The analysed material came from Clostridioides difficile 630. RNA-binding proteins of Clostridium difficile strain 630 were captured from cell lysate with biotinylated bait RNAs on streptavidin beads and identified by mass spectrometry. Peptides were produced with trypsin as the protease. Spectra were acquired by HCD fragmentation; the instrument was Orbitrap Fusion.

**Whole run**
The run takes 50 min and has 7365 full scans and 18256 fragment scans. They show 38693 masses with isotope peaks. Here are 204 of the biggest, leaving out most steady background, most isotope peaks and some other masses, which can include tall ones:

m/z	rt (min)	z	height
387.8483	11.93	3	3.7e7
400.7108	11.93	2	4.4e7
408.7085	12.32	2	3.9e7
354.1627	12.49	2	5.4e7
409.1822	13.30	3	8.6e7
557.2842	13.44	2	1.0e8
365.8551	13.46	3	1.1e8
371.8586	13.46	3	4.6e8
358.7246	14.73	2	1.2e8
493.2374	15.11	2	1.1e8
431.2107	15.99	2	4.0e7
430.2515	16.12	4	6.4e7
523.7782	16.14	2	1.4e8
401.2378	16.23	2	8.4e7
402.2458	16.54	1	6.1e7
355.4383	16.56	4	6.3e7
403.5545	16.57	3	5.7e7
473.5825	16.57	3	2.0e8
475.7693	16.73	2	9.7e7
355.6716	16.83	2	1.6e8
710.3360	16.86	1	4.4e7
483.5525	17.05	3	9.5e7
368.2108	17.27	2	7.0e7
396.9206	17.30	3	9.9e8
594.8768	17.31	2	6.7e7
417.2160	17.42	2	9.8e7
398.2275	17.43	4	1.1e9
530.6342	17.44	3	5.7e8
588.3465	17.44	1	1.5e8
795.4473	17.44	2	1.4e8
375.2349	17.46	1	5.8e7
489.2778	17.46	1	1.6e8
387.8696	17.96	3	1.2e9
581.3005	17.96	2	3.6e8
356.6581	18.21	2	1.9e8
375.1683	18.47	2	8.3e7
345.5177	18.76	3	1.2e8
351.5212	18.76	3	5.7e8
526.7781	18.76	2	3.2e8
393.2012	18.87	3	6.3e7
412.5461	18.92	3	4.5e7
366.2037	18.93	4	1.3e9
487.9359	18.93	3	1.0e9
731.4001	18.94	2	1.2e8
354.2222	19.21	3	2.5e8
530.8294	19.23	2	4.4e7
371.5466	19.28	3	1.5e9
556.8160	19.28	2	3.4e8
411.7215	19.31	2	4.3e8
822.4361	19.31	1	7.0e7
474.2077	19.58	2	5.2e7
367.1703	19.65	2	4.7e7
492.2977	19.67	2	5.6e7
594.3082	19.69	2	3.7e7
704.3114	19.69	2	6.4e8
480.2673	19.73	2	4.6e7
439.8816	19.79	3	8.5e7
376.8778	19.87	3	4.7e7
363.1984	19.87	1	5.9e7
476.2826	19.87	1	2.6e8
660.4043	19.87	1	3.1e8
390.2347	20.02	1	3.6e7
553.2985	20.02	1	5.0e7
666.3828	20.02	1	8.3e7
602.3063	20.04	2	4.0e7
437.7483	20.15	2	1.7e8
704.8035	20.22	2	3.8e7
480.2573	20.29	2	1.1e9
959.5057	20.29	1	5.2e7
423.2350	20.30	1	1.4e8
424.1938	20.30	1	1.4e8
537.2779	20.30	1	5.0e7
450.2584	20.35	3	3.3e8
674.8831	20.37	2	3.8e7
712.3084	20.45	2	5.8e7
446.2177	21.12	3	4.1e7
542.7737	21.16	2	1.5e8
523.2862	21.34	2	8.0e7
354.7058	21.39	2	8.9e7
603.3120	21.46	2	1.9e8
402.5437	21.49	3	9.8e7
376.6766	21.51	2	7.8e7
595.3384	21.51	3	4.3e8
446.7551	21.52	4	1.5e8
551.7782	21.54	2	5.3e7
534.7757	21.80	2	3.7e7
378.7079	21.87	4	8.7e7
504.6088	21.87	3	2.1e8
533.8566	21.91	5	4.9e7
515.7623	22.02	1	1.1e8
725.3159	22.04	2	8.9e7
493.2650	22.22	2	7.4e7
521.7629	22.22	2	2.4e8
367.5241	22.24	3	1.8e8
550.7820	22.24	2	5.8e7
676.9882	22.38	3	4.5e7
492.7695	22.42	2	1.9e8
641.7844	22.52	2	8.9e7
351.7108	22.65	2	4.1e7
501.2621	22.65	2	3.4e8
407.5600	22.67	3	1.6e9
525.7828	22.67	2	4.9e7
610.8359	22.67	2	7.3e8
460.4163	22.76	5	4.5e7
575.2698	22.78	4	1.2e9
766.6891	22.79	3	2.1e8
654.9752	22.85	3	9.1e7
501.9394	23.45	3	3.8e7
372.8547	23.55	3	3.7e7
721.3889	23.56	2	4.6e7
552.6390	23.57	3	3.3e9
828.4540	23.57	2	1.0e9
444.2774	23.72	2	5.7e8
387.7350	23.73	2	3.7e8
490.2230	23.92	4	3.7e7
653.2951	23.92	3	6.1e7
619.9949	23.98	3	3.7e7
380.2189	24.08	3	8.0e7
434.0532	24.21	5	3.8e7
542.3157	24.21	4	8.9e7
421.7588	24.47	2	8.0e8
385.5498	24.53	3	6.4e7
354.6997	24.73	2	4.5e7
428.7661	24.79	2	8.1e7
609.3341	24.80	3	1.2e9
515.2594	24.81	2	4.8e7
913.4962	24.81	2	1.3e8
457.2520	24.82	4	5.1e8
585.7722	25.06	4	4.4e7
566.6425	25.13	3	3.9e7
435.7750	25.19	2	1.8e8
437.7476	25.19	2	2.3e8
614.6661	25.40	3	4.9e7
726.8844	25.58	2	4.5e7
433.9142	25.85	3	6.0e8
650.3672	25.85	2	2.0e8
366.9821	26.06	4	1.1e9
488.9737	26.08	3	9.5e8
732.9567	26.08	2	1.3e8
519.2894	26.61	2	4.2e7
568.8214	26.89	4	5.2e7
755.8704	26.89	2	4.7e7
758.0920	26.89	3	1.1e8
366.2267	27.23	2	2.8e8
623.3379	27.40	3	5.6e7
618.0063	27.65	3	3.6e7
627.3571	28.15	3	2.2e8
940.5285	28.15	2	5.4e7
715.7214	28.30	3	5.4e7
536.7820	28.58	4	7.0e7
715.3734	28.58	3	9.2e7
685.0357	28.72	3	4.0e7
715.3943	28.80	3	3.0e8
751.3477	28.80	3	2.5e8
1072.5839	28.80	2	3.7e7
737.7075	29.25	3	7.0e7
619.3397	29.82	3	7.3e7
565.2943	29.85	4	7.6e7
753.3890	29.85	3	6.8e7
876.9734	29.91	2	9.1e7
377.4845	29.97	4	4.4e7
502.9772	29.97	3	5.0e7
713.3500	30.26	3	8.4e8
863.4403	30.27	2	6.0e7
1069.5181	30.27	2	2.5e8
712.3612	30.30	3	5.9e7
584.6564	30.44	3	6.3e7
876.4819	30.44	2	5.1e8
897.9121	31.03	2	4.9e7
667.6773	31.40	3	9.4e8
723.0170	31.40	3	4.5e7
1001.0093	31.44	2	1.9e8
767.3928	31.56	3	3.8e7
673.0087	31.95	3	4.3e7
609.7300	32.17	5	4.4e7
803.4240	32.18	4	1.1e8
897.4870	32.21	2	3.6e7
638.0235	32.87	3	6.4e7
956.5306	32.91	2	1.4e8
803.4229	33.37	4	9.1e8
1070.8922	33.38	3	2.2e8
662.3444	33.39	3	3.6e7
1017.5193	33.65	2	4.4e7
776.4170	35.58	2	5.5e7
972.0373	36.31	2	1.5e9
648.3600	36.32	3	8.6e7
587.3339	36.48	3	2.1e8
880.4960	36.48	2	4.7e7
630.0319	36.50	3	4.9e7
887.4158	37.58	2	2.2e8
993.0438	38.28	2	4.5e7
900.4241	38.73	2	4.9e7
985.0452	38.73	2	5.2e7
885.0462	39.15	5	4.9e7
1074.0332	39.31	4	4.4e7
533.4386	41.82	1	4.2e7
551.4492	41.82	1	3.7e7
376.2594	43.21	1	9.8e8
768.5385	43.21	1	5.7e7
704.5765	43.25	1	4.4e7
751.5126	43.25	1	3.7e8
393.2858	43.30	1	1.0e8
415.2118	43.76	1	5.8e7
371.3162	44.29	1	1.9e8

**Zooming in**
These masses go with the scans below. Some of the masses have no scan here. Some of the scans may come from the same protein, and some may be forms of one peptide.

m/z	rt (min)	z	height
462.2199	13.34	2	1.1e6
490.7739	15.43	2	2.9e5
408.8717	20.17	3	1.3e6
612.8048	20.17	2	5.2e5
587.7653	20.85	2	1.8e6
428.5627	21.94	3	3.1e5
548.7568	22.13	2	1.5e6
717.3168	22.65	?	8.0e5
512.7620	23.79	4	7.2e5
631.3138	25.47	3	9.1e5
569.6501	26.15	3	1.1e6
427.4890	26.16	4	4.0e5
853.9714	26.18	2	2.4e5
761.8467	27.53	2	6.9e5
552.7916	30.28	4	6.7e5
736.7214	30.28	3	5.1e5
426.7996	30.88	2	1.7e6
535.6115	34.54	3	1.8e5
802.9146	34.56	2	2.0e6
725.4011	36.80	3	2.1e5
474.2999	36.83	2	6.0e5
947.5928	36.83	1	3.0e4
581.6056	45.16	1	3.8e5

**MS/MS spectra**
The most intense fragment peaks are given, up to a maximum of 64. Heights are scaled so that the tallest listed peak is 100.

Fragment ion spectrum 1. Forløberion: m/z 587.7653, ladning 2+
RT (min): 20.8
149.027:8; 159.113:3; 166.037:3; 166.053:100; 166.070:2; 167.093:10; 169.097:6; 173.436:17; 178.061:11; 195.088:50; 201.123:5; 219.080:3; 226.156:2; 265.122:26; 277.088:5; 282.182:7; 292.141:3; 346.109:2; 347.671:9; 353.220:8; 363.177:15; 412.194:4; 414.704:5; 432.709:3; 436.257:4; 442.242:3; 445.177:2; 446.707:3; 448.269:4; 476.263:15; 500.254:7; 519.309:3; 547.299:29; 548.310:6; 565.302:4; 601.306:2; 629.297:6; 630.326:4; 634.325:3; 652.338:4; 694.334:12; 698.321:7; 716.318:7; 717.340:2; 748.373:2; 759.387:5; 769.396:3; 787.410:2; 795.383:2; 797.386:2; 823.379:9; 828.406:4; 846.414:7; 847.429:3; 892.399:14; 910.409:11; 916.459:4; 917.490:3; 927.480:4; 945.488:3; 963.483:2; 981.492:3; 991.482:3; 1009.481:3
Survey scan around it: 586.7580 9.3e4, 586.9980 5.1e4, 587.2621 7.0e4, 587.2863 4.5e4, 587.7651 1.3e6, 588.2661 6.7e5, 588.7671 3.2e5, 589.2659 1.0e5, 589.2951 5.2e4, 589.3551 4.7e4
Interpretation: GHPALAM(+15.99)ESVM(+15.99) (99%)
Protein: CO-methylating acetyl-CoA synthase (CD630_07280, Q189S5)
Fragment matches:
149.027:8 unassigned; 159.113:3 unassigned; 166.037:3 unassigned; 166.053:100 y1; 166.070:2 unassigned; 167.093:10 a2; 169.097:6 int PA; 173.436:17 unassigned; 178.061:11 unassigned; 195.088:50 b2; 201.123:5 y2-CH4SO; 219.080:3 int AM(+15.99); 226.156:2 unassigned; 265.122:26 y2; 277.088:5 int M(+15.99)E; 282.182:7 int PAL; 292.141:3 b3; 346.109:2 unassigned; 347.671:9 b7++; 353.220:8 int PALA; 363.177:15 b4; 412.194:4 b8++; 414.704:5 unassigned; 432.709:3 unassigned; 436.257:4 unassigned; 442.242:3 unassigned; 445.177:2 unassigned; 446.707:3 b9-H2O++; 448.269:4 a5; 476.263:15 b5; 500.254:7 int PALAM(+15.99); 519.309:3 unassigned; 547.299:29 b6; 548.310:6 unassigned; 565.302:4 unassigned; 601.306:2 unassigned; 629.297:6 int PALAM(+15.99)E; 630.326:4 unassigned; 634.325:3 unassigned; 652.338:4 unassigned; 694.334:12 b7; 698.321:7 unassigned; 716.318:7 unassigned; 717.340:2 unassigned; 748.373:2 unassigned; 759.387:5 unassigned; 769.396:3 unassigned; 787.410:2 unassigned; 795.383:2 a8; 797.386:2 unassigned; 823.379:9 b8; 828.406:4 unassigned; 846.414:7 b9-CH4SO; 847.429:3 unassigned; 892.399:14 b9-H2O; 910.409:11 b9; 916.459:4 unassigned; 917.490:3 unassigned; 927.480:4 unassigned; 945.488:3 unassigned; 963.483:2 unassigned; 981.492:3 unassigned; 991.482:3 unassigned; 1009.481:3 b10

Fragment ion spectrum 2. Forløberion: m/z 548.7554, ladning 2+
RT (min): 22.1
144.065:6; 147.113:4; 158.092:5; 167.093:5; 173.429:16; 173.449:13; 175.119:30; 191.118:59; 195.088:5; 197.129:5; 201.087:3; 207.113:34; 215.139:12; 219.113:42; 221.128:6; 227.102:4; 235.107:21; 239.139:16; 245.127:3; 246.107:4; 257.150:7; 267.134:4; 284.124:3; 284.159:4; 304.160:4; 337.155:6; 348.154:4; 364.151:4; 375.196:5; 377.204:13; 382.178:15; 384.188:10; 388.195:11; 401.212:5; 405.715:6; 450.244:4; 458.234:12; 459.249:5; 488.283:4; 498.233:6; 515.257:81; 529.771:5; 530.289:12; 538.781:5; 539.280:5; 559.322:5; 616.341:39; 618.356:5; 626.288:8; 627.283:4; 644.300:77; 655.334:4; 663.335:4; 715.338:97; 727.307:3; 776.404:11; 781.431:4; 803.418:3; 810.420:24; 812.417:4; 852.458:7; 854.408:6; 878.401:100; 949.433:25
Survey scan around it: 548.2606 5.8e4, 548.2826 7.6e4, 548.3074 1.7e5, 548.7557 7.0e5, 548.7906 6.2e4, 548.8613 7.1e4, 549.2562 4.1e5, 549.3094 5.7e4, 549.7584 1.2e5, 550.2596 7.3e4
Interpretation: FAYAEGGPER (99%)
Protein: CO-methylating acetyl-CoA synthase (CD630_07280, Q189S5)
Fragment matches:
144.065:6 unassigned; 147.113:4 unassigned; 158.092:5 y1-NH3; 167.093:5 unassigned; 173.429:16 unassigned; 173.449:13 unassigned; 175.119:30 y1; 191.118:59 a2; 195.088:5 unassigned; 197.129:5 unassigned; 201.087:3 int AE; 207.113:34 int AY-CO; 215.139:12 unassigned; 219.113:42 b2; 221.128:6 unassigned; 227.102:4 int PE; 235.107:21 int AY; 239.139:16 unassigned; 245.127:3 unassigned; 246.107:4 unassigned; 257.150:7 unassigned; 267.134:4 unassigned; 284.124:3 int GPE; 284.159:4 unassigned; 304.160:4 y2; 337.155:6 unassigned; 348.154:4 unassigned; 364.151:4 int YAE; 375.196:5 unassigned; 377.204:13 unassigned; 382.178:15 b3; 384.188:10 y3-NH3; 388.195:11 unassigned; 401.212:5 y3; 405.715:6 unassigned; 450.244:4 unassigned; 458.234:12 y4; 459.249:5 unassigned; 488.283:4 unassigned; 498.233:6 y5-NH3; 515.257:81 y5; 529.771:5 unassigned; 530.289:12 unassigned; 538.781:5 unassigned; 539.280:5 unassigned; 559.322:5 unassigned; 616.341:39 unassigned; 618.356:5 unassigned; 626.288:8 y6-H2O; 627.283:4 unassigned; 644.300:77 y6; 655.334:4 unassigned; 663.335:4 unassigned; 715.338:97 y7; 727.307:3 unassigned; 776.404:11 unassigned; 781.431:4 unassigned; 803.418:3 unassigned; 810.420:24 unassigned; 812.417:4 unassigned; 852.458:7 unassigned; 854.408:6 unassigned; 878.401:100 y8; 949.433:25 y9

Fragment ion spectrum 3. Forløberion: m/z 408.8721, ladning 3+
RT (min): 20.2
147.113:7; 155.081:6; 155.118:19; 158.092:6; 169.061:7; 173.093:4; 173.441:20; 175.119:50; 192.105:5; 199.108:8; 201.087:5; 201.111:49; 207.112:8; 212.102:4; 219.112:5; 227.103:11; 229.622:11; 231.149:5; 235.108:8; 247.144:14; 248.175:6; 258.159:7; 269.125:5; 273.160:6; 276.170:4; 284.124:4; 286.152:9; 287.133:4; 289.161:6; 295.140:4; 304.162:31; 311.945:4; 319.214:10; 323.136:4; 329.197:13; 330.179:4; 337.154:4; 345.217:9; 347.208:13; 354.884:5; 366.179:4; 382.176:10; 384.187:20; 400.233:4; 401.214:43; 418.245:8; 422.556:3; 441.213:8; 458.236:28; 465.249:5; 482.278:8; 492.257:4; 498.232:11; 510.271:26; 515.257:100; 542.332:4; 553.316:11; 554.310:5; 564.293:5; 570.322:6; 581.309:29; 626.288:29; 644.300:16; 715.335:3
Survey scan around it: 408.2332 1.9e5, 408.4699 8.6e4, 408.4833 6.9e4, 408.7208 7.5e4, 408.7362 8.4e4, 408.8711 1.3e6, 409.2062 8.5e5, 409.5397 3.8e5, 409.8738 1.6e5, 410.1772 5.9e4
Relative to scan 2, the neutral mass is about 128.10 Da heavier. Shared peaks include scan 2's y1, y2, y3, y4, y5, y6 and y7. Moved by the same mass: that scan's b2 to 347.208 (b3 here), b3 to 510.271 (b4 here).
Interpretation: KFAYAEGGPER (99%)
Protein: CO-methylating acetyl-CoA synthase (CD630_07280, Q189S5)
Fragment matches:
147.113:7 unassigned; 155.081:6 int GP; 155.118:19 unassigned; 158.092:6 y1-NH3; 169.061:7 unassigned; 173.093:4 int AE-CO; 173.441:20 unassigned; 175.119:50 y1; 192.105:5 y3-H2O++; 199.108:8 int PE-CO; 201.087:5 int AE; 201.111:49 y3++; 207.112:8 int AY-CO; 212.102:4 int GGP; 219.112:5 int FA; 227.103:11 int PE; 229.622:11 y4++; 231.149:5 unassigned; 235.108:8 int AY; 247.144:14 unassigned; 248.175:6 a2; 258.159:7 b2-H2O; 269.125:5 unassigned; 273.160:6 unassigned; 276.170:4 b2; 284.124:4 int GPE; 286.152:9 y2-H2O; 287.133:4 y2-NH3; 289.161:6 unassigned; 295.140:4 unassigned; 304.162:31 y2; 311.945:4 unassigned; 319.214:10 a3; 323.136:4 unassigned; 329.197:13 b3-H2O; 330.179:4 b3-NH3; 337.154:4 unassigned; 345.217:9 unassigned; 347.208:13 b3; 354.884:5 unassigned; 366.179:4 unassigned; 382.176:10 int FAY; 384.187:20 b7++; 400.233:4 unassigned; 401.214:43 y3; 418.245:8 unassigned; 422.556:3 unassigned; 441.213:8 y4-NH3; 458.236:28 y4; 465.249:5 unassigned; 482.278:8 a4; 492.257:4 b4-H2O; 498.232:11 y5-NH3; 510.271:26 b4; 515.257:100 y5; 542.332:4 unassigned; 553.316:11 a5; 554.310:5 unassigned; 564.293:5 unassigned; 570.322:6 unassigned; 581.309:29 b5; 626.288:29 y6-H2O; 644.300:16 y6; 715.335:3 y7

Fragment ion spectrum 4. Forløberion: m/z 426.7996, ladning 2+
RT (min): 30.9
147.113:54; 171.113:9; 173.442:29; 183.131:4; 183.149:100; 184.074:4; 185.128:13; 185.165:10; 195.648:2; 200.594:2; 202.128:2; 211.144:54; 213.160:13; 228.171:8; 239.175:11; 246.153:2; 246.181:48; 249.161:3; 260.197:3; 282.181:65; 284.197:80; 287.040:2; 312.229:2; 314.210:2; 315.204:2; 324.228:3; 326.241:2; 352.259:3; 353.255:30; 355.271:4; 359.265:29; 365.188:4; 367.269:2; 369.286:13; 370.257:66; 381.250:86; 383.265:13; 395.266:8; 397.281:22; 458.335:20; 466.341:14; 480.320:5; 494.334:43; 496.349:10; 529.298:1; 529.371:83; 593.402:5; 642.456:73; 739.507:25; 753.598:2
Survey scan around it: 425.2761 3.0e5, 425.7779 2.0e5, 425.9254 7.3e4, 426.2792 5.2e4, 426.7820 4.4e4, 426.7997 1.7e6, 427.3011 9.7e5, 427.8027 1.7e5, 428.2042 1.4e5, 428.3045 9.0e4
Interpretation: LPLAVIVK (99%)
Protein: CO-methylating acetyl-CoA synthase (CD630_07280, Q189S5)
Fragment matches:
147.113:54 y1; 171.113:9 int AV; 173.442:29 unassigned; 183.131:4 unassigned; 183.149:100 a2; 184.074:4 unassigned; 185.128:13 int LA; 185.165:10 int VI-CO; 195.648:2 unassigned; 200.594:2 unassigned; 202.128:2 unassigned; 211.144:54 b2; 213.160:13 int VI; 228.171:8 y2-H2O; 239.175:11 unassigned; 246.153:2 unassigned; 246.181:48 y2; 249.161:3 unassigned; 260.197:3 unassigned; 282.181:65 int PLA; 284.197:80 int LAV; 287.040:2 unassigned; 312.229:2 int VIV; 314.210:2 unassigned; 315.204:2 unassigned; 324.228:3 b3; 326.241:2 unassigned; 352.259:3 unassigned; 353.255:30 unassigned; 355.271:4 unassigned; 359.265:29 y3; 365.188:4 unassigned; 367.269:2 a4; 369.286:13 unassigned; 370.257:66 y7++; 381.250:86 int PLAV; 383.265:13 int AVIV; 395.266:8 b4; 397.281:22 int LAVI; 458.335:20 y4; 466.341:14 a5; 480.320:5 unassigned; 494.334:43 b5; 496.349:10 unassigned; 529.298:1 unassigned; 529.371:83 y5; 593.402:5 int PLAVIV; 642.456:73 y6; 739.507:25 y7; 753.598:2 unassigned

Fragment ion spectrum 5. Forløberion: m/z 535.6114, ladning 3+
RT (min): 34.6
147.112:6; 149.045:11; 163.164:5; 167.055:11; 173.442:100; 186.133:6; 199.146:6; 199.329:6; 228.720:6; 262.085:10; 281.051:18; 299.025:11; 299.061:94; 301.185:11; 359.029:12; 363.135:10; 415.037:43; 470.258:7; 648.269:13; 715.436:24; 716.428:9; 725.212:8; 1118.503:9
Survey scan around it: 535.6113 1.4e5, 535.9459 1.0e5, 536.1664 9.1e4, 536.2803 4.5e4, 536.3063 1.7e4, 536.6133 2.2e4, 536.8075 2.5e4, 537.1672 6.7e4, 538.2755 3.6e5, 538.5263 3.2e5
Interpretation: M(+15.99)NTLGDLEGALEVVK (90%)
Protein: CO-methylating acetyl-CoA synthase (CD630_07280, Q189S5)
Fragment matches:
147.112:6 y1; 149.045:11 unassigned; 163.164:5 unassigned; 167.055:11 unassigned; 173.442:100 unassigned; 186.133:6 unassigned; 199.146:6 unassigned; 199.329:6 unassigned; 228.720:6 unassigned; 262.085:10 b2; 281.051:18 unassigned; 299.025:11 unassigned; 299.061:94 unassigned; 301.185:11 unassigned; 359.029:12 unassigned; 363.135:10 b3; 415.037:43 unassigned; 470.258:7 unassigned; 648.269:13 b6; 715.436:24 y7; 716.428:9 unassigned; 725.212:8 unassigned; 1118.503:9 unassigned

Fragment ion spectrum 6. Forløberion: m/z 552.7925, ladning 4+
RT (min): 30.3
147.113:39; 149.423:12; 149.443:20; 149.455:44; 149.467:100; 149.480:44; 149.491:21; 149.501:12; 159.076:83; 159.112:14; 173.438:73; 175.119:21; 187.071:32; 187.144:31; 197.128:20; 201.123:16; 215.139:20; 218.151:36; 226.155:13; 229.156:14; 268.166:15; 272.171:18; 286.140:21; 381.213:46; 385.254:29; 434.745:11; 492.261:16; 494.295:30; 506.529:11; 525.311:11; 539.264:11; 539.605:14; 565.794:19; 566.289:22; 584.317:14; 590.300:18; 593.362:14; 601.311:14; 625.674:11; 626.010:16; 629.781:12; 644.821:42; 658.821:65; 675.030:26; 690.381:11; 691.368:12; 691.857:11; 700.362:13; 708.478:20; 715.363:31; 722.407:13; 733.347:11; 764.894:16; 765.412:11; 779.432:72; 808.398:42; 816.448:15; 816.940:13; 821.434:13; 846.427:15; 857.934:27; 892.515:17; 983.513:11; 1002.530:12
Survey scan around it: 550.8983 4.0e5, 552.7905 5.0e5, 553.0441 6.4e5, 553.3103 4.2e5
Interpretation: DAFDKGFRLEHIGEVLYAK (99%)
Protein: CO-methylating acetyl-CoA synthase (CD630_07280, Q189S5)
Fragment matches:
147.113:39 y1; 149.423:12 unassigned; 149.443:20 unassigned; 149.455:44 unassigned; 149.467:100 unassigned; 149.480:44 unassigned; 149.491:21 unassigned; 149.501:12 unassigned; 159.076:83 a2; 159.112:14 unassigned; 173.438:73 unassigned; 175.119:21 unassigned; 187.071:32 b2; 187.144:31 unassigned; 197.128:20 unassigned; 201.123:16 y2-NH3; 215.139:20 unassigned; 218.151:36 y2; 226.155:13 unassigned; 229.156:14 unassigned; 268.166:15 unassigned; 272.171:18 unassigned; 286.140:21 int GEV; 381.213:46 y3; 385.254:29 unassigned; 434.745:11 unassigned; 492.261:16 unassigned; 494.295:30 y4; 506.529:11 unassigned; 525.311:11 unassigned; 539.264:11 b14+++; 539.605:14 unassigned; 565.794:19 unassigned; 566.289:22 unassigned; 584.317:14 unassigned; 590.300:18 b10++; 593.362:14 y5; 601.311:14 unassigned; 625.674:11 y16+++; 626.010:16 y16+++ isotope; 629.781:12 unassigned; 644.821:42 unassigned; 658.821:65 b11++; 675.030:26 unassigned; 690.381:11 unassigned; 691.368:12 unassigned; 691.857:11 unassigned; 700.362:13 unassigned; 708.478:20 unassigned; 715.363:31 b12++; 722.407:13 y6; 733.347:11 unassigned; 764.894:16 unassigned; 765.412:11 unassigned; 779.432:72 y7; 808.398:42 b14++; 816.448:15 y14++; 816.940:13 unassigned; 821.434:13 unassigned; 846.427:15 unassigned; 857.934:27 b15++; 892.515:17 y8; 983.513:11 unassigned; 1002.530:12 y17-H2O++

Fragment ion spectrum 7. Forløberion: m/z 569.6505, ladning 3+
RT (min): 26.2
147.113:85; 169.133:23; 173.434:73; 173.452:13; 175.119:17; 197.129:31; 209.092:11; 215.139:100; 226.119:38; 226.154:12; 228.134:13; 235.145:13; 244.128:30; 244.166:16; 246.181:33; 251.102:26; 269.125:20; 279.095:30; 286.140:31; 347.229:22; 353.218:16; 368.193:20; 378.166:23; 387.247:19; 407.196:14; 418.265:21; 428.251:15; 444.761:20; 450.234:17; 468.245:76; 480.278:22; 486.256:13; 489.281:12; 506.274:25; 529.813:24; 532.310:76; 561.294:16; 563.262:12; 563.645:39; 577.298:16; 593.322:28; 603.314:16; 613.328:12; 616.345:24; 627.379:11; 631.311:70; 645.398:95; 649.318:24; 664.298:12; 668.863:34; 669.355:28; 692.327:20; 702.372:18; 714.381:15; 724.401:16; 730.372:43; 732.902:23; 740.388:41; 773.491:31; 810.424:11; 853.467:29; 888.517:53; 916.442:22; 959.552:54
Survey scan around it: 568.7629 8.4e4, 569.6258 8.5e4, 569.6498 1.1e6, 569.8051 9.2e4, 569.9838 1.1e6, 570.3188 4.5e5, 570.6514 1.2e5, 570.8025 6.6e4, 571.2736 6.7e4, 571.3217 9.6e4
Interpretation: ELKDYVADKLNATVK (99%)
Protein: CO-methylating acetyl-CoA synthase (CD630_07280, Q189S5)
Fragment matches:
147.113:85 y1; 169.133:23 unassigned; 173.434:73 unassigned; 173.452:13 unassigned; 175.119:17 unassigned; 197.129:31 unassigned; 209.092:11 unassigned; 215.139:100 a2; 226.119:38 unassigned; 226.154:12 unassigned; 228.134:13 int LN; 235.145:13 unassigned; 244.128:30 int KD; 244.166:16 unassigned; 246.181:33 y2; 251.102:26 int DY-CO; 269.125:20 unassigned; 279.095:30 int DY; 286.140:31 int VAD; 347.229:22 y3; 353.218:16 b3-H2O; 368.193:20 unassigned; 378.166:23 int DYV; 387.247:19 y7++; 407.196:14 int KDY; 418.265:21 y4; 428.251:15 int ADKL; 444.761:20 y8++; 450.234:17 unassigned; 468.245:76 b4-H2O; 480.278:22 y9++; 486.256:13 b4; 489.281:12 unassigned; 506.274:25 unassigned; 529.813:24 y10++; 532.310:76 y5; 561.294:16 unassigned; 563.262:12 unassigned; 563.645:39 p-H2O+++; 577.298:16 unassigned; 593.322:28 unassigned; 603.314:16 unassigned; 613.328:12 unassigned; 616.345:24 unassigned; 627.379:11 y6-H2O; 631.311:70 b5-H2O; 645.398:95 y6; 649.318:24 b5; 664.298:12 unassigned; 668.863:34 y12++; 669.355:28 unassigned; 692.327:20 unassigned; 702.372:18 unassigned; 714.381:15 unassigned; 724.401:16 y13-NH3++; 730.372:43 b6-H2O; 732.902:23 y13++; 740.388:41 unassigned; 773.491:31 y7; 810.424:11 unassigned; 853.467:29 unassigned; 888.517:53 y8; 916.442:22 b8-H2O; 959.552:54 y9

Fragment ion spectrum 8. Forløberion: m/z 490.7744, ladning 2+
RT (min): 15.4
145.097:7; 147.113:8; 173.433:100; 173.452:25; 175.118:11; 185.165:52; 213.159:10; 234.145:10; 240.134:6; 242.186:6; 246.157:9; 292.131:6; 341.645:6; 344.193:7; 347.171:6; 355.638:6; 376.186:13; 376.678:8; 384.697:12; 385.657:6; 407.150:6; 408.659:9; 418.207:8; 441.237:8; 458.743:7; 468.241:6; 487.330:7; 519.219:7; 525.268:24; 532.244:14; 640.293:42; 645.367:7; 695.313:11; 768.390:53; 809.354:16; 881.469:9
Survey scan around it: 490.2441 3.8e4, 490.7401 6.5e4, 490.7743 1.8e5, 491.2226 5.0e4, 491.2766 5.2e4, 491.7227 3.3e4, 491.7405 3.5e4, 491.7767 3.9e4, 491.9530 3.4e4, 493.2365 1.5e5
Interpretation: VIKDYQSK (95%)
Protein: CO-methylating acetyl-CoA synthase (CD630_07280, Q189S5)
Fragment matches:
145.097:7 unassigned; 147.113:8 y1; 173.433:100 unassigned; 173.452:25 unassigned; 175.118:11 unassigned; 185.165:52 a2; 213.159:10 b2; 234.145:10 y2; 240.134:6 unassigned; 242.186:6 int IK; 246.157:9 unassigned; 292.131:6 int YQ; 341.645:6 unassigned; 344.193:7 y3-H2O; 347.171:6 unassigned; 355.638:6 unassigned; 376.186:13 y6-NH3++; 376.678:8 unassigned; 384.697:12 y6++; 385.657:6 unassigned; 407.150:6 unassigned; 408.659:9 unassigned; 418.207:8 unassigned; 441.237:8 y7++; 458.743:7 unassigned; 468.241:6 unassigned; 487.330:7 unassigned; 519.219:7 unassigned; 525.268:24 y4; 532.244:14 unassigned; 640.293:42 y5; 645.367:7 unassigned; 695.313:11 unassigned; 768.390:53 y6; 809.354:16 unassigned; 881.469:9 y7

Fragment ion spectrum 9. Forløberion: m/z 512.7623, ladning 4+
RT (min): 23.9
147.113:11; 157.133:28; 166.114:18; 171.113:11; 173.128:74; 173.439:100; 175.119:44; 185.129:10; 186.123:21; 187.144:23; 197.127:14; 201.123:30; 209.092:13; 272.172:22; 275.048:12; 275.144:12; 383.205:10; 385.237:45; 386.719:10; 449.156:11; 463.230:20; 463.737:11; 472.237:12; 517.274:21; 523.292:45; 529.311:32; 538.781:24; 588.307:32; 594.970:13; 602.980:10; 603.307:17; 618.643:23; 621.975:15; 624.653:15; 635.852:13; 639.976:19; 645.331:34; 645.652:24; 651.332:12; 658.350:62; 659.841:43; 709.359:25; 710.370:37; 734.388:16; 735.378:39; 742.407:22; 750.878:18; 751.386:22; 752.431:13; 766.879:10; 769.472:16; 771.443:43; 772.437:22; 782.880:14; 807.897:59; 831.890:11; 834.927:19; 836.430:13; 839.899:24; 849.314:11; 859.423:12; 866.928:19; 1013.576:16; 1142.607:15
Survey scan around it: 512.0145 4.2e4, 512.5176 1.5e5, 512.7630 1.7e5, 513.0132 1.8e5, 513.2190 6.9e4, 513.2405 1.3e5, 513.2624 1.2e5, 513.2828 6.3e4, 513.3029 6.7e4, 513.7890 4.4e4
Interpretation: IAGKNM(+15.99)QEDFEPVLERR (99%)
Protein: CO-methylating acetyl-CoA synthase (CD630_07280, Q189S5)
Fragment matches:
147.113:11 unassigned; 157.133:28 a2; 166.114:18 y2++; 171.113:11 unassigned; 173.128:74 unassigned; 173.439:100 unassigned; 175.119:44 y1; 185.129:10 b2; 186.123:21 unassigned; 187.144:23 unassigned; 197.127:14 unassigned; 201.123:30 unassigned; 209.092:13 unassigned; 272.172:22 unassigned; 275.048:12 unassigned; 275.144:12 unassigned; 383.205:10 unassigned; 385.237:45 y6++; 386.719:10 unassigned; 449.156:11 unassigned; 463.230:20 unassigned; 463.737:11 unassigned; 472.237:12 unassigned; 517.274:21 unassigned; 523.292:45 y8++; 529.311:32 unassigned; 538.781:24 unassigned; 588.307:32 unassigned; 594.970:13 unassigned; 602.980:10 unassigned; 603.307:17 unassigned; 618.643:23 unassigned; 621.975:15 y15+++; 624.653:15 unassigned; 635.852:13 unassigned; 639.976:19 unassigned; 645.331:34 y10++; 645.652:24 y16+++; 651.332:12 unassigned; 658.350:62 unassigned; 659.841:43 unassigned; 709.359:25 y11++; 710.370:37 unassigned; 734.388:16 unassigned; 735.378:39 unassigned; 742.407:22 unassigned; 750.878:18 y12-CH4SO++; 751.386:22 y12-CH4SO++ isotope; 752.431:13 unassigned; 766.879:10 unassigned; 769.472:16 y6; 771.443:43 unassigned; 772.437:22 unassigned; 782.880:14 y12++; 807.897:59 y13-CH4SO++; 831.890:11 unassigned; 834.927:19 unassigned; 836.430:13 unassigned; 839.899:24 y13++; 849.314:11 unassigned; 859.423:12 unassigned; 866.928:19 unassigned; 1013.576:16 unassigned; 1142.607:15 y9-H2O

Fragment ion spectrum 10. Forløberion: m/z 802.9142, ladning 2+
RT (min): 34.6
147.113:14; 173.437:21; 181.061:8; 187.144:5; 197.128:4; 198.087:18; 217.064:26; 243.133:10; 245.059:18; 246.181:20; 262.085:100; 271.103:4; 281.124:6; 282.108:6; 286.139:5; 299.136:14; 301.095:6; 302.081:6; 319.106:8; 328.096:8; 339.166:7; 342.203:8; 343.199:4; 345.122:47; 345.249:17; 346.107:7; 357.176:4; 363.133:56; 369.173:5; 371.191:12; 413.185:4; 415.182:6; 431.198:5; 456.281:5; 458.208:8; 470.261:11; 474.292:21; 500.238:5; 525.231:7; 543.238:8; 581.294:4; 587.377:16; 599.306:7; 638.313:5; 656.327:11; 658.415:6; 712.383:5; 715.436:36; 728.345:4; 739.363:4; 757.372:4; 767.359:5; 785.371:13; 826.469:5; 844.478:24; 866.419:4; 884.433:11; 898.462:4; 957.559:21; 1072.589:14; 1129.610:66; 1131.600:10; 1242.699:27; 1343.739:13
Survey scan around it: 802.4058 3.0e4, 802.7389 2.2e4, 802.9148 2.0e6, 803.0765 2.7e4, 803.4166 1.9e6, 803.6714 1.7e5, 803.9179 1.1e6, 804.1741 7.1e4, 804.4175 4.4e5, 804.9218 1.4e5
The same neutral mass as scan 5, in a different charge state and at about the same time. Shared peaks include scan 5's b2, b3, y1 and y7.
Interpretation: M(+15.99)NTLGDLEGALEVVK (99%)
Protein: CO-methylating acetyl-CoA synthase (CD630_07280, Q189S5)
Fragment matches:
147.113:14 y1; 173.437:21 unassigned; 181.061:8 unassigned; 187.144:5 unassigned; 197.128:4 unassigned; 198.087:18 b2-CH4SO; 217.064:26 unassigned; 243.133:10 int LE; 245.059:18 b2-NH3; 246.181:20 y2; 262.085:100 b2; 271.103:4 unassigned; 281.124:6 unassigned; 282.108:6 unassigned; 286.139:5 int LGD; 299.136:14 b3-CH4SO; 301.095:6 unassigned; 302.081:6 unassigned; 319.106:8 unassigned; 328.096:8 unassigned; 339.166:7 unassigned; 342.203:8 int LEV; 343.199:4 unassigned; 345.122:47 b3-H2O; 345.249:17 y3; 346.107:7 b3-NH3; 357.176:4 unassigned; 363.133:56 b3; 369.173:5 unassigned; 371.191:12 int LEGA; 413.185:4 unassigned; 415.182:6 int GDLE; 431.198:5 unassigned; 456.281:5 y4-H2O; 458.208:8 b4-H2O; 470.261:11 unassigned; 474.292:21 y4; 500.238:5 unassigned; 525.231:7 unassigned; 543.238:8 unassigned; 581.294:4 unassigned; 587.377:16 y5; 599.306:7 unassigned; 638.313:5 unassigned; 656.327:11 unassigned; 658.415:6 y6; 712.383:5 unassigned; 715.436:36 y7; 728.345:4 unassigned; 739.363:4 unassigned; 757.372:4 unassigned; 767.359:5 unassigned; 785.371:13 unassigned; 826.469:5 y8-H2O; 844.478:24 y8; 866.419:4 unassigned; 884.433:11 unassigned; 898.462:4 unassigned; 957.559:21 y9; 1072.589:14 y10; 1129.610:66 y11; 1131.600:10 unassigned; 1242.699:27 y12; 1343.739:13 y13

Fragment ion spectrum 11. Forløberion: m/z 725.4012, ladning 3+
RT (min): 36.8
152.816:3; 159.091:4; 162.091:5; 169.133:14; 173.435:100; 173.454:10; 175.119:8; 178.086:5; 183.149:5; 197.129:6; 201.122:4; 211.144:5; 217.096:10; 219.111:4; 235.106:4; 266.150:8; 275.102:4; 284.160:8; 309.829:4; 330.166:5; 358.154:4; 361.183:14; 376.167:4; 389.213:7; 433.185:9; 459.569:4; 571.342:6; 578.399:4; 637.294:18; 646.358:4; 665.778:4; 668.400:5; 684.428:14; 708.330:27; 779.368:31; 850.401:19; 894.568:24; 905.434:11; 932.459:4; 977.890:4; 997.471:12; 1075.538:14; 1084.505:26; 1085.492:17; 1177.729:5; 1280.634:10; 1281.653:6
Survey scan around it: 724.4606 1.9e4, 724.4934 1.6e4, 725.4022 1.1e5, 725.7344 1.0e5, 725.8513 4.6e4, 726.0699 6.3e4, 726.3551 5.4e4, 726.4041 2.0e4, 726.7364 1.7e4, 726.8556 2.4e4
Interpretation: IKVTEIPIPVSFAAAFEGER (99%)
Protein: CO-methylating acetyl-CoA synthase (CD630_07280, Q189S5)
Fragment matches:
152.816:3 unassigned; 159.091:4 unassigned; 162.091:5 unassigned; 169.133:14 int PV-CO; 173.435:100 unassigned; 173.454:10 unassigned; 175.119:8 y1; 178.086:5 unassigned; 183.149:5 int IP-CO; 197.129:6 int PV; 201.122:4 int VT; 211.144:5 int IP; 217.096:10 int SF-H2O; 219.111:4 int FA; 235.106:4 int SF; 266.150:8 int PVS-H2O; 275.102:4 unassigned; 284.160:8 int PVS; 309.829:4 unassigned; 330.166:5 int VTE; 358.154:4 unassigned; 361.183:14 y3; 376.167:4 unassigned; 389.213:7 unassigned; 433.185:9 unassigned; 459.569:4 unassigned; 571.342:6 b5; 578.399:4 unassigned; 637.294:18 y5; 646.358:4 unassigned; 665.778:4 unassigned; 668.400:5 unassigned; 684.428:14 b6; 708.330:27 y6; 779.368:31 y7; 850.401:19 y8; 894.568:24 b8; 905.434:11 unassigned; 932.459:4 unassigned; 977.890:4 unassigned; 997.471:12 y9; 1075.538:14 unassigned; 1084.505:26 y10; 1085.492:17 unassigned; 1177.729:5 b11; 1280.634:10 y12; 1281.653:6 unassigned

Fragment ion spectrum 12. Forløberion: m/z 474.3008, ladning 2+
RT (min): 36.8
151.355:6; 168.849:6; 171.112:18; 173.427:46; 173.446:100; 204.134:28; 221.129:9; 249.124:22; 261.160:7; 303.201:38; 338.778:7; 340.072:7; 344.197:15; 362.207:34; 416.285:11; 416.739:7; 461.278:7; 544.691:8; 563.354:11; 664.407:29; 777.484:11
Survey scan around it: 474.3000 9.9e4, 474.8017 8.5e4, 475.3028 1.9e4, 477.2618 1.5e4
Interpretation: GLLTFLVGK (99%)
Protein: CO-methylating acetyl-CoA synthase (CD630_07280, Q189S5)
Fragment matches:
151.355:6 unassigned; 168.849:6 unassigned; 171.112:18 b2; 173.427:46 unassigned; 173.446:100 unassigned; 204.134:28 y2; 221.129:9 unassigned; 249.124:22 unassigned; 261.160:7 unassigned; 303.201:38 y3; 338.778:7 unassigned; 340.072:7 unassigned; 344.197:15 int LTF-H2O; 362.207:34 int LTF; 416.285:11 y4; 416.739:7 unassigned; 461.278:7 int TFLV; 544.691:8 unassigned; 563.354:11 y5; 664.407:29 y6; 777.484:11 y7

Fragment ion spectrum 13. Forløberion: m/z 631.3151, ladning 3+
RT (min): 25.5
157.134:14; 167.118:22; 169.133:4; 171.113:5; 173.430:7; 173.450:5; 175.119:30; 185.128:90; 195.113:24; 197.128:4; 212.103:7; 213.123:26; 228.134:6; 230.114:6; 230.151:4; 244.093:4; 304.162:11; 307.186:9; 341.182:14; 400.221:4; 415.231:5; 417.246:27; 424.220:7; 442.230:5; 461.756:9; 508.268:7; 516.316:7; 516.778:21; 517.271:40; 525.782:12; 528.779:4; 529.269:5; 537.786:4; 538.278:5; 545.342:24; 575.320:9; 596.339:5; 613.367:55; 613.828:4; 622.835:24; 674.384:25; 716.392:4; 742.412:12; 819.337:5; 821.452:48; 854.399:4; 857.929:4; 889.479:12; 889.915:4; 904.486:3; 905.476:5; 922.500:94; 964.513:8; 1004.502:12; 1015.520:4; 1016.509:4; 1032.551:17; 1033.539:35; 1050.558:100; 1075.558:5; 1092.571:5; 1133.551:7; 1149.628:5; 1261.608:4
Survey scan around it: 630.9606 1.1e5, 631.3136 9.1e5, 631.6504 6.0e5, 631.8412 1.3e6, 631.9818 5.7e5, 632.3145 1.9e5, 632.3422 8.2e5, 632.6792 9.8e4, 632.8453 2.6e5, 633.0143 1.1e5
Compared with scan 9, this peptide measures about 156.10 Da lighter. The peaks in common include scan 9's b2 and y1. Shifted by that mass, divided by the ion's charge: that scan's y6 to 613.367 (y5 here), y6++ to 307.186 (y5++ here).
Interpretation: IAGKNM(+15.99)QEDFEPVLER (99%)
Protein: CO-methylating acetyl-CoA synthase (CD630_07280, Q189S5)
Fragment matches:
157.134:14 a2; 167.118:22 b2-H2O; 169.133:4 unassigned; 171.113:5 unassigned; 173.430:7 unassigned; 173.450:5 unassigned; 175.119:30 y1; 185.128:90 b2; 195.113:24 unassigned; 197.128:4 unassigned; 212.103:7 unassigned; 213.123:26 unassigned; 228.134:6 unassigned; 230.114:6 unassigned; 230.151:4 unassigned; 244.093:4 unassigned; 304.162:11 y2; 307.186:9 y5++; 341.182:14 unassigned; 400.221:4 y3-NH3; 415.231:5 unassigned; 417.246:27 y3; 424.220:7 unassigned; 442.230:5 unassigned; 461.756:9 unassigned; 508.268:7 unassigned; 516.316:7 y4; 516.778:21 unassigned; 517.271:40 unassigned; 525.782:12 unassigned; 528.779:4 unassigned; 529.269:5 unassigned; 537.786:4 unassigned; 538.278:5 unassigned; 545.342:24 unassigned; 575.320:9 unassigned; 596.339:5 y5-NH3; 613.367:55 y5; 613.828:4 unassigned; 622.835:24 unassigned; 674.384:25 unassigned; 716.392:4 unassigned; 742.412:12 y6; 819.337:5 unassigned; 821.452:48 unassigned; 854.399:4 y14++; 857.929:4 y15-CH4SO++; 889.479:12 y7; 889.915:4 y15++; 904.486:3 unassigned; 905.476:5 unassigned; 922.500:94 unassigned; 964.513:8 unassigned; 1004.502:12 y8; 1015.520:4 unassigned; 1016.509:4 unassigned; 1032.551:17 unassigned; 1033.539:35 unassigned; 1050.558:100 unassigned; 1075.558:5 unassigned; 1092.571:5 unassigned; 1133.551:7 y9; 1149.628:5 unassigned; 1261.608:4 y10

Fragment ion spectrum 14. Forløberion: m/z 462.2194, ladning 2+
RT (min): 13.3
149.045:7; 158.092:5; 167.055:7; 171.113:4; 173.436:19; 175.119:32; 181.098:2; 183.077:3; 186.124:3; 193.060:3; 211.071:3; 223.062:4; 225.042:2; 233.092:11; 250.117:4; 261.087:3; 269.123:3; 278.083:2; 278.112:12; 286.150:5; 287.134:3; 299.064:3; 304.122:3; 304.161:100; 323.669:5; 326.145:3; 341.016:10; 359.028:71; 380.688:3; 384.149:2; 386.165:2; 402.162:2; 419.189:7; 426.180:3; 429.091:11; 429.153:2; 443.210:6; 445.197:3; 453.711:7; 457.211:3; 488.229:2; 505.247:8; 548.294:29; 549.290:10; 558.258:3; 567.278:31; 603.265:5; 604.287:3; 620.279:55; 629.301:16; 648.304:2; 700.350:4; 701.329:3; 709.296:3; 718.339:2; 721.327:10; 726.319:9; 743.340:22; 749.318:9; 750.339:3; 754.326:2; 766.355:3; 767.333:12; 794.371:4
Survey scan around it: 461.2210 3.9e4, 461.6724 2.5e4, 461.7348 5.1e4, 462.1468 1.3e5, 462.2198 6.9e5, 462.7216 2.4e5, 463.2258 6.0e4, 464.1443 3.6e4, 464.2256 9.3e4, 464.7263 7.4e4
Interpretation: YNARDER (85%) or anything else (15%)
Protein: CO-methylating acetyl-CoA synthase (CD630_07280, Q189S5)
Fragment matches:
149.045:7 unassigned; 158.092:5 y1-NH3; 167.055:7 unassigned; 171.113:4 unassigned; 173.436:19 unassigned; 175.119:32 y1; 181.098:2 unassigned; 183.077:3 unassigned; 186.124:3 unassigned; 193.060:3 unassigned; 211.071:3 unassigned; 223.062:4 unassigned; 225.042:2 unassigned; 233.092:11 unassigned; 250.117:4 a2; 261.087:3 b2-NH3; 269.123:3 unassigned; 278.083:2 unassigned; 278.112:12 b2; 286.150:5 y2-H2O; 287.134:3 y2-NH3; 299.064:3 unassigned; 304.122:3 unassigned; 304.161:100 y2; 323.669:5 y5++; 326.145:3 unassigned; 341.016:10 unassigned; 359.028:71 unassigned; 380.688:3 y6++; 384.149:2 unassigned; 386.165:2 unassigned; 402.162:2 y3-NH3; 419.189:7 y3; 426.180:3 unassigned; 429.091:11 unassigned; 429.153:2 unassigned; 443.210:6 unassigned; 445.197:3 unassigned; 453.711:7 p-NH3++; 457.211:3 int NARD; 488.229:2 b4-NH3; 505.247:8 b4; 548.294:29 unassigned; 549.290:10 unassigned; 558.258:3 y4-NH3; 567.278:31 unassigned; 603.265:5 unassigned; 604.287:3 unassigned; 620.279:55 b5; 629.301:16 y5-NH3; 648.304:2 unassigned; 700.350:4 unassigned; 701.329:3 unassigned; 709.296:3 unassigned; 718.339:2 unassigned; 721.327:10 a6; 726.319:9 unassigned; 743.340:22 y6-NH3; 749.318:9 b6; 750.339:3 unassigned; 754.326:2 unassigned; 766.355:3 unassigned; 767.333:12 unassigned; 794.371:4 unassigned

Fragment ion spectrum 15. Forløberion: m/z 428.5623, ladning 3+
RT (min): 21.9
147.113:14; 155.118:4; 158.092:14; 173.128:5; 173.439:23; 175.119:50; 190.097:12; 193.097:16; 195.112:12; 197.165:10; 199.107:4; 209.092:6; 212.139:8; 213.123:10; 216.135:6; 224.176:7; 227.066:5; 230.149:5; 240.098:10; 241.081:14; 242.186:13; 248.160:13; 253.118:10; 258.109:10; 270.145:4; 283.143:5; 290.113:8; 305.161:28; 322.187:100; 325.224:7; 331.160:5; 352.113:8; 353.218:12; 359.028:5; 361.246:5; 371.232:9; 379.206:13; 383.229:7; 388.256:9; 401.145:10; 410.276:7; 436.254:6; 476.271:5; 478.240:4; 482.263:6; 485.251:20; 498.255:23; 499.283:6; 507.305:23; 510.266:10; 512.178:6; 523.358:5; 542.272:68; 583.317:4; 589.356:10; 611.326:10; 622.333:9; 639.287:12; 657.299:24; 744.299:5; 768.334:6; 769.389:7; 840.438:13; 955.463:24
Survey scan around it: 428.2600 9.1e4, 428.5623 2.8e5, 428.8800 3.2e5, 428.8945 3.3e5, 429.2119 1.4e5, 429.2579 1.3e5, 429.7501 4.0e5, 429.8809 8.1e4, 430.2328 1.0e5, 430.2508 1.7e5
Interpretation: ISKDAFDKGFR (99%)
Protein: CO-methylating acetyl-CoA synthase (CD630_07280, Q189S5)
Fragment matches:
147.113:14 unassigned; 155.118:4 unassigned; 158.092:14 y1-NH3; 173.128:5 a2; 173.439:23 unassigned; 175.119:50 y1; 190.097:12 unassigned; 193.097:16 unassigned; 195.112:12 unassigned; 197.165:10 unassigned; 199.107:4 unassigned; 209.092:6 unassigned; 212.139:8 unassigned; 213.123:10 unassigned; 216.135:6 int SK; 224.176:7 unassigned; 227.066:5 unassigned; 230.149:5 unassigned; 240.098:10 unassigned; 241.081:14 unassigned; 242.186:13 unassigned; 248.160:13 unassigned; 253.118:10 unassigned; 258.109:10 unassigned; 270.145:4 unassigned; 283.143:5 unassigned; 290.113:8 unassigned; 305.161:28 y2-NH3; 322.187:100 y2; 325.224:7 unassigned; 331.160:5 int SKD; 352.113:8 unassigned; 353.218:12 unassigned; 359.028:5 unassigned; 361.246:5 unassigned; 371.232:9 unassigned; 379.206:13 y3; 383.229:7 unassigned; 388.256:9 unassigned; 401.145:10 unassigned; 410.276:7 unassigned; 436.254:6 unassigned; 476.271:5 unassigned; 478.240:4 y8++; 482.263:6 unassigned; 485.251:20 unassigned; 498.255:23 b5-NH3; 499.283:6 unassigned; 507.305:23 y4; 510.266:10 unassigned; 512.178:6 unassigned; 523.358:5 unassigned; 542.272:68 y9++; 583.317:4 unassigned; 589.356:10 unassigned; 611.326:10 unassigned; 622.333:9 y5; 639.287:12 unassigned; 657.299:24 unassigned; 744.299:5 unassigned; 768.334:6 unassigned; 769.389:7 y6; 840.438:13 y7; 955.463:24 y8

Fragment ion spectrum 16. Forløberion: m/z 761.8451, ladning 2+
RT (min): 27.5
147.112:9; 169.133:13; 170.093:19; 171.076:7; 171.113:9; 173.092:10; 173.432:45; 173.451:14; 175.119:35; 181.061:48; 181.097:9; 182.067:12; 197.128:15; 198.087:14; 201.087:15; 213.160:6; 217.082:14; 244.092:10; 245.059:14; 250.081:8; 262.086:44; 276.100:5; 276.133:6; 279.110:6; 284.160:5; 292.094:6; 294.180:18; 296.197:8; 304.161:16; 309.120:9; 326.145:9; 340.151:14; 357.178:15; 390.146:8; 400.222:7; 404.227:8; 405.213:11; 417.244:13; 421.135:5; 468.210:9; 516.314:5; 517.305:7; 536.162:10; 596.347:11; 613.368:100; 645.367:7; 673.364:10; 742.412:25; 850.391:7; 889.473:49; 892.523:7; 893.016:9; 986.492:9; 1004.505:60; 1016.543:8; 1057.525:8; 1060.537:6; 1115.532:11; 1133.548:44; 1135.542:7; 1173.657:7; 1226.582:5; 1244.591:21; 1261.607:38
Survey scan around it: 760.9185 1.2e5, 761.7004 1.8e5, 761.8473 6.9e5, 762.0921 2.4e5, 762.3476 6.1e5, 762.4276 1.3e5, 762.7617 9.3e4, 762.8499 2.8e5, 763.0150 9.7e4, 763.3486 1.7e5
Compared with scan 13, the neutral mass is about 369.25 Da lighter. Recurring here: that scan's y3, y4, y5, y6, y7, y8, y9 and y10.
Interpretation: NM(+15.99)QEDFEPVLER (99%)
Protein: CO-methylating acetyl-CoA synthase (CD630_07280, Q189S5)
Fragment matches:
147.112:9 unassigned; 169.133:13 int PV-CO; 170.093:19 unassigned; 171.076:7 unassigned; 171.113:9 unassigned; 173.092:10 unassigned; 173.432:45 unassigned; 173.451:14 unassigned; 175.119:35 y1; 181.061:48 unassigned; 181.097:9 unassigned; 182.067:12 unassigned; 197.128:15 int PV; 198.087:14 b2-CH4SO; 201.087:15 unassigned; 213.160:6 int VL; 217.082:14 unassigned; 244.092:10 unassigned; 245.059:14 b2-NH3; 250.081:8 unassigned; 262.086:44 b2; 276.100:5 int M(+15.99)Q; 276.133:6 unassigned; 279.110:6 unassigned; 284.160:5 unassigned; 292.094:6 unassigned; 294.180:18 unassigned; 296.197:8 unassigned; 304.161:16 y2; 309.120:9 unassigned; 326.145:9 b3-CH4SO; 340.151:14 unassigned; 357.178:15 unassigned; 390.146:8 b3; 400.222:7 y3-NH3; 404.227:8 unassigned; 405.213:11 unassigned; 417.244:13 y3; 421.135:5 unassigned; 468.210:9 unassigned; 516.314:5 y4; 517.305:7 unassigned; 536.162:10 unassigned; 596.347:11 unassigned; 613.368:100 y5; 645.367:7 unassigned; 673.364:10 unassigned; 742.412:25 y6; 850.391:7 unassigned; 889.473:49 y7; 892.523:7 unassigned; 893.016:9 unassigned; 986.492:9 y8-H2O; 1004.505:60 y8; 1016.543:8 unassigned; 1057.525:8 unassigned; 1060.537:6 unassigned; 1115.532:11 y9-H2O; 1133.548:44 y9; 1135.542:7 unassigned; 1173.657:7 unassigned; 1226.582:5 unassigned; 1244.591:21 y10-NH3; 1261.607:38 y10

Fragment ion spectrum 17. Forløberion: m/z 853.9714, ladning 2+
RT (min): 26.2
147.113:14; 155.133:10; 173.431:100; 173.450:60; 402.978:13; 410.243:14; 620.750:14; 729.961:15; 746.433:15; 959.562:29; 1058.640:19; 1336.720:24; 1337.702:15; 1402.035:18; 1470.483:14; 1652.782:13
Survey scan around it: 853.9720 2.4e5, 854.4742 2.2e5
Interpretation: ELKDYVADKLNATVK (90%)
Protein: CO-methylating acetyl-CoA synthase (CD630_07280, Q189S5)
Fragment matches:
147.113:14 y1; 155.133:10 unassigned; 173.431:100 unassigned; 173.450:60 unassigned; 402.978:13 unassigned; 410.243:14 unassigned; 620.750:14 unassigned; 729.961:15 unassigned; 746.433:15 unassigned; 959.562:29 y9; 1058.640:19 y10; 1336.720:24 y12; 1337.702:15 unassigned; 1402.035:18 unassigned; 1470.483:14 unassigned; 1652.782:13 unassigned

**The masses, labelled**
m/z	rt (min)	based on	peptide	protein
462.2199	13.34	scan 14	YNARDER	CO-methylating acetyl-CoA synthase (Q189S5)
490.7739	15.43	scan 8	VIKDYQSK	CO-methylating acetyl-CoA synthase (Q189S5)
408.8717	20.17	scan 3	KFAYAEGGPER	CO-methylating acetyl-CoA synthase (Q189S5)
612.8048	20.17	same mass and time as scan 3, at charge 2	KFAYAEGGPER	CO-methylating acetyl-CoA synthase (Q189S5)
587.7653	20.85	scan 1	GHPALAM(+15.99)ESVM(+15.99)	CO-methylating acetyl-CoA synthase (Q189S5)
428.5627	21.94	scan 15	ISKDAFDKGFR	CO-methylating acetyl-CoA synthase (Q189S5)
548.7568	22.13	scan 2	FAYAEGGPER	CO-methylating acetyl-CoA synthase (Q189S5)
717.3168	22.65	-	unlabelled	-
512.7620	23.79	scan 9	IAGKNM(+15.99)QEDFEPVLERR	CO-methylating acetyl-CoA synthase (Q189S5)
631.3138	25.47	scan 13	IAGKNM(+15.99)QEDFEPVLER	CO-methylating acetyl-CoA synthase (Q189S5)
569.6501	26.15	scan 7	ELKDYVADKLNATVK	CO-methylating acetyl-CoA synthase (Q189S5)
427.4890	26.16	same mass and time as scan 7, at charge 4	ELKDYVADKLNATVK	CO-methylating acetyl-CoA synthase (Q189S5)
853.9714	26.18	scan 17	ELKDYVADKLNATVK	CO-methylating acetyl-CoA synthase (Q189S5)
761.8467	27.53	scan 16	NM(+15.99)QEDFEPVLER	CO-methylating acetyl-CoA synthase (Q189S5)
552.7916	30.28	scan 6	DAFDKGFRLEHIGEVLYAK	CO-methylating acetyl-CoA synthase (Q189S5)
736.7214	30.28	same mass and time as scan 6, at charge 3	DAFDKGFRLEHIGEVLYAK	CO-methylating acetyl-CoA synthase (Q189S5)
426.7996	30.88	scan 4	LPLAVIVK	CO-methylating acetyl-CoA synthase (Q189S5)
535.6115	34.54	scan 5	M(+15.99)NTLGDLEGALEVVK	CO-methylating acetyl-CoA synthase (Q189S5)
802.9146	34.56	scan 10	M(+15.99)NTLGDLEGALEVVK	CO-methylating acetyl-CoA synthase (Q189S5)
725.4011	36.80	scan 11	IKVTEIPIPVSFAAAFEGER	CO-methylating acetyl-CoA synthase (Q189S5)
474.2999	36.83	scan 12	GLLTFLVGK	CO-methylating acetyl-CoA synthase (Q189S5)
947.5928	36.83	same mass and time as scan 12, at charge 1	GLLTFLVGK	CO-methylating acetyl-CoA synthase (Q189S5)
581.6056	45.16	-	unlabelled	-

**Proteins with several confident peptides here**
- Scans 1, 2, 3, 4, 5, 6, 7, 8, 9, 10, 11, 12, 13, 14, 15, 16 and 17: 15 peptides of CO-methylating acetyl-CoA synthase (CD630_07280, Q189S5). These scans cover residues 55-69, 151-167, 290-309, 361-385, 409-430, 464-470, 635-645, 652-666 and 698-708 of its 708 residues.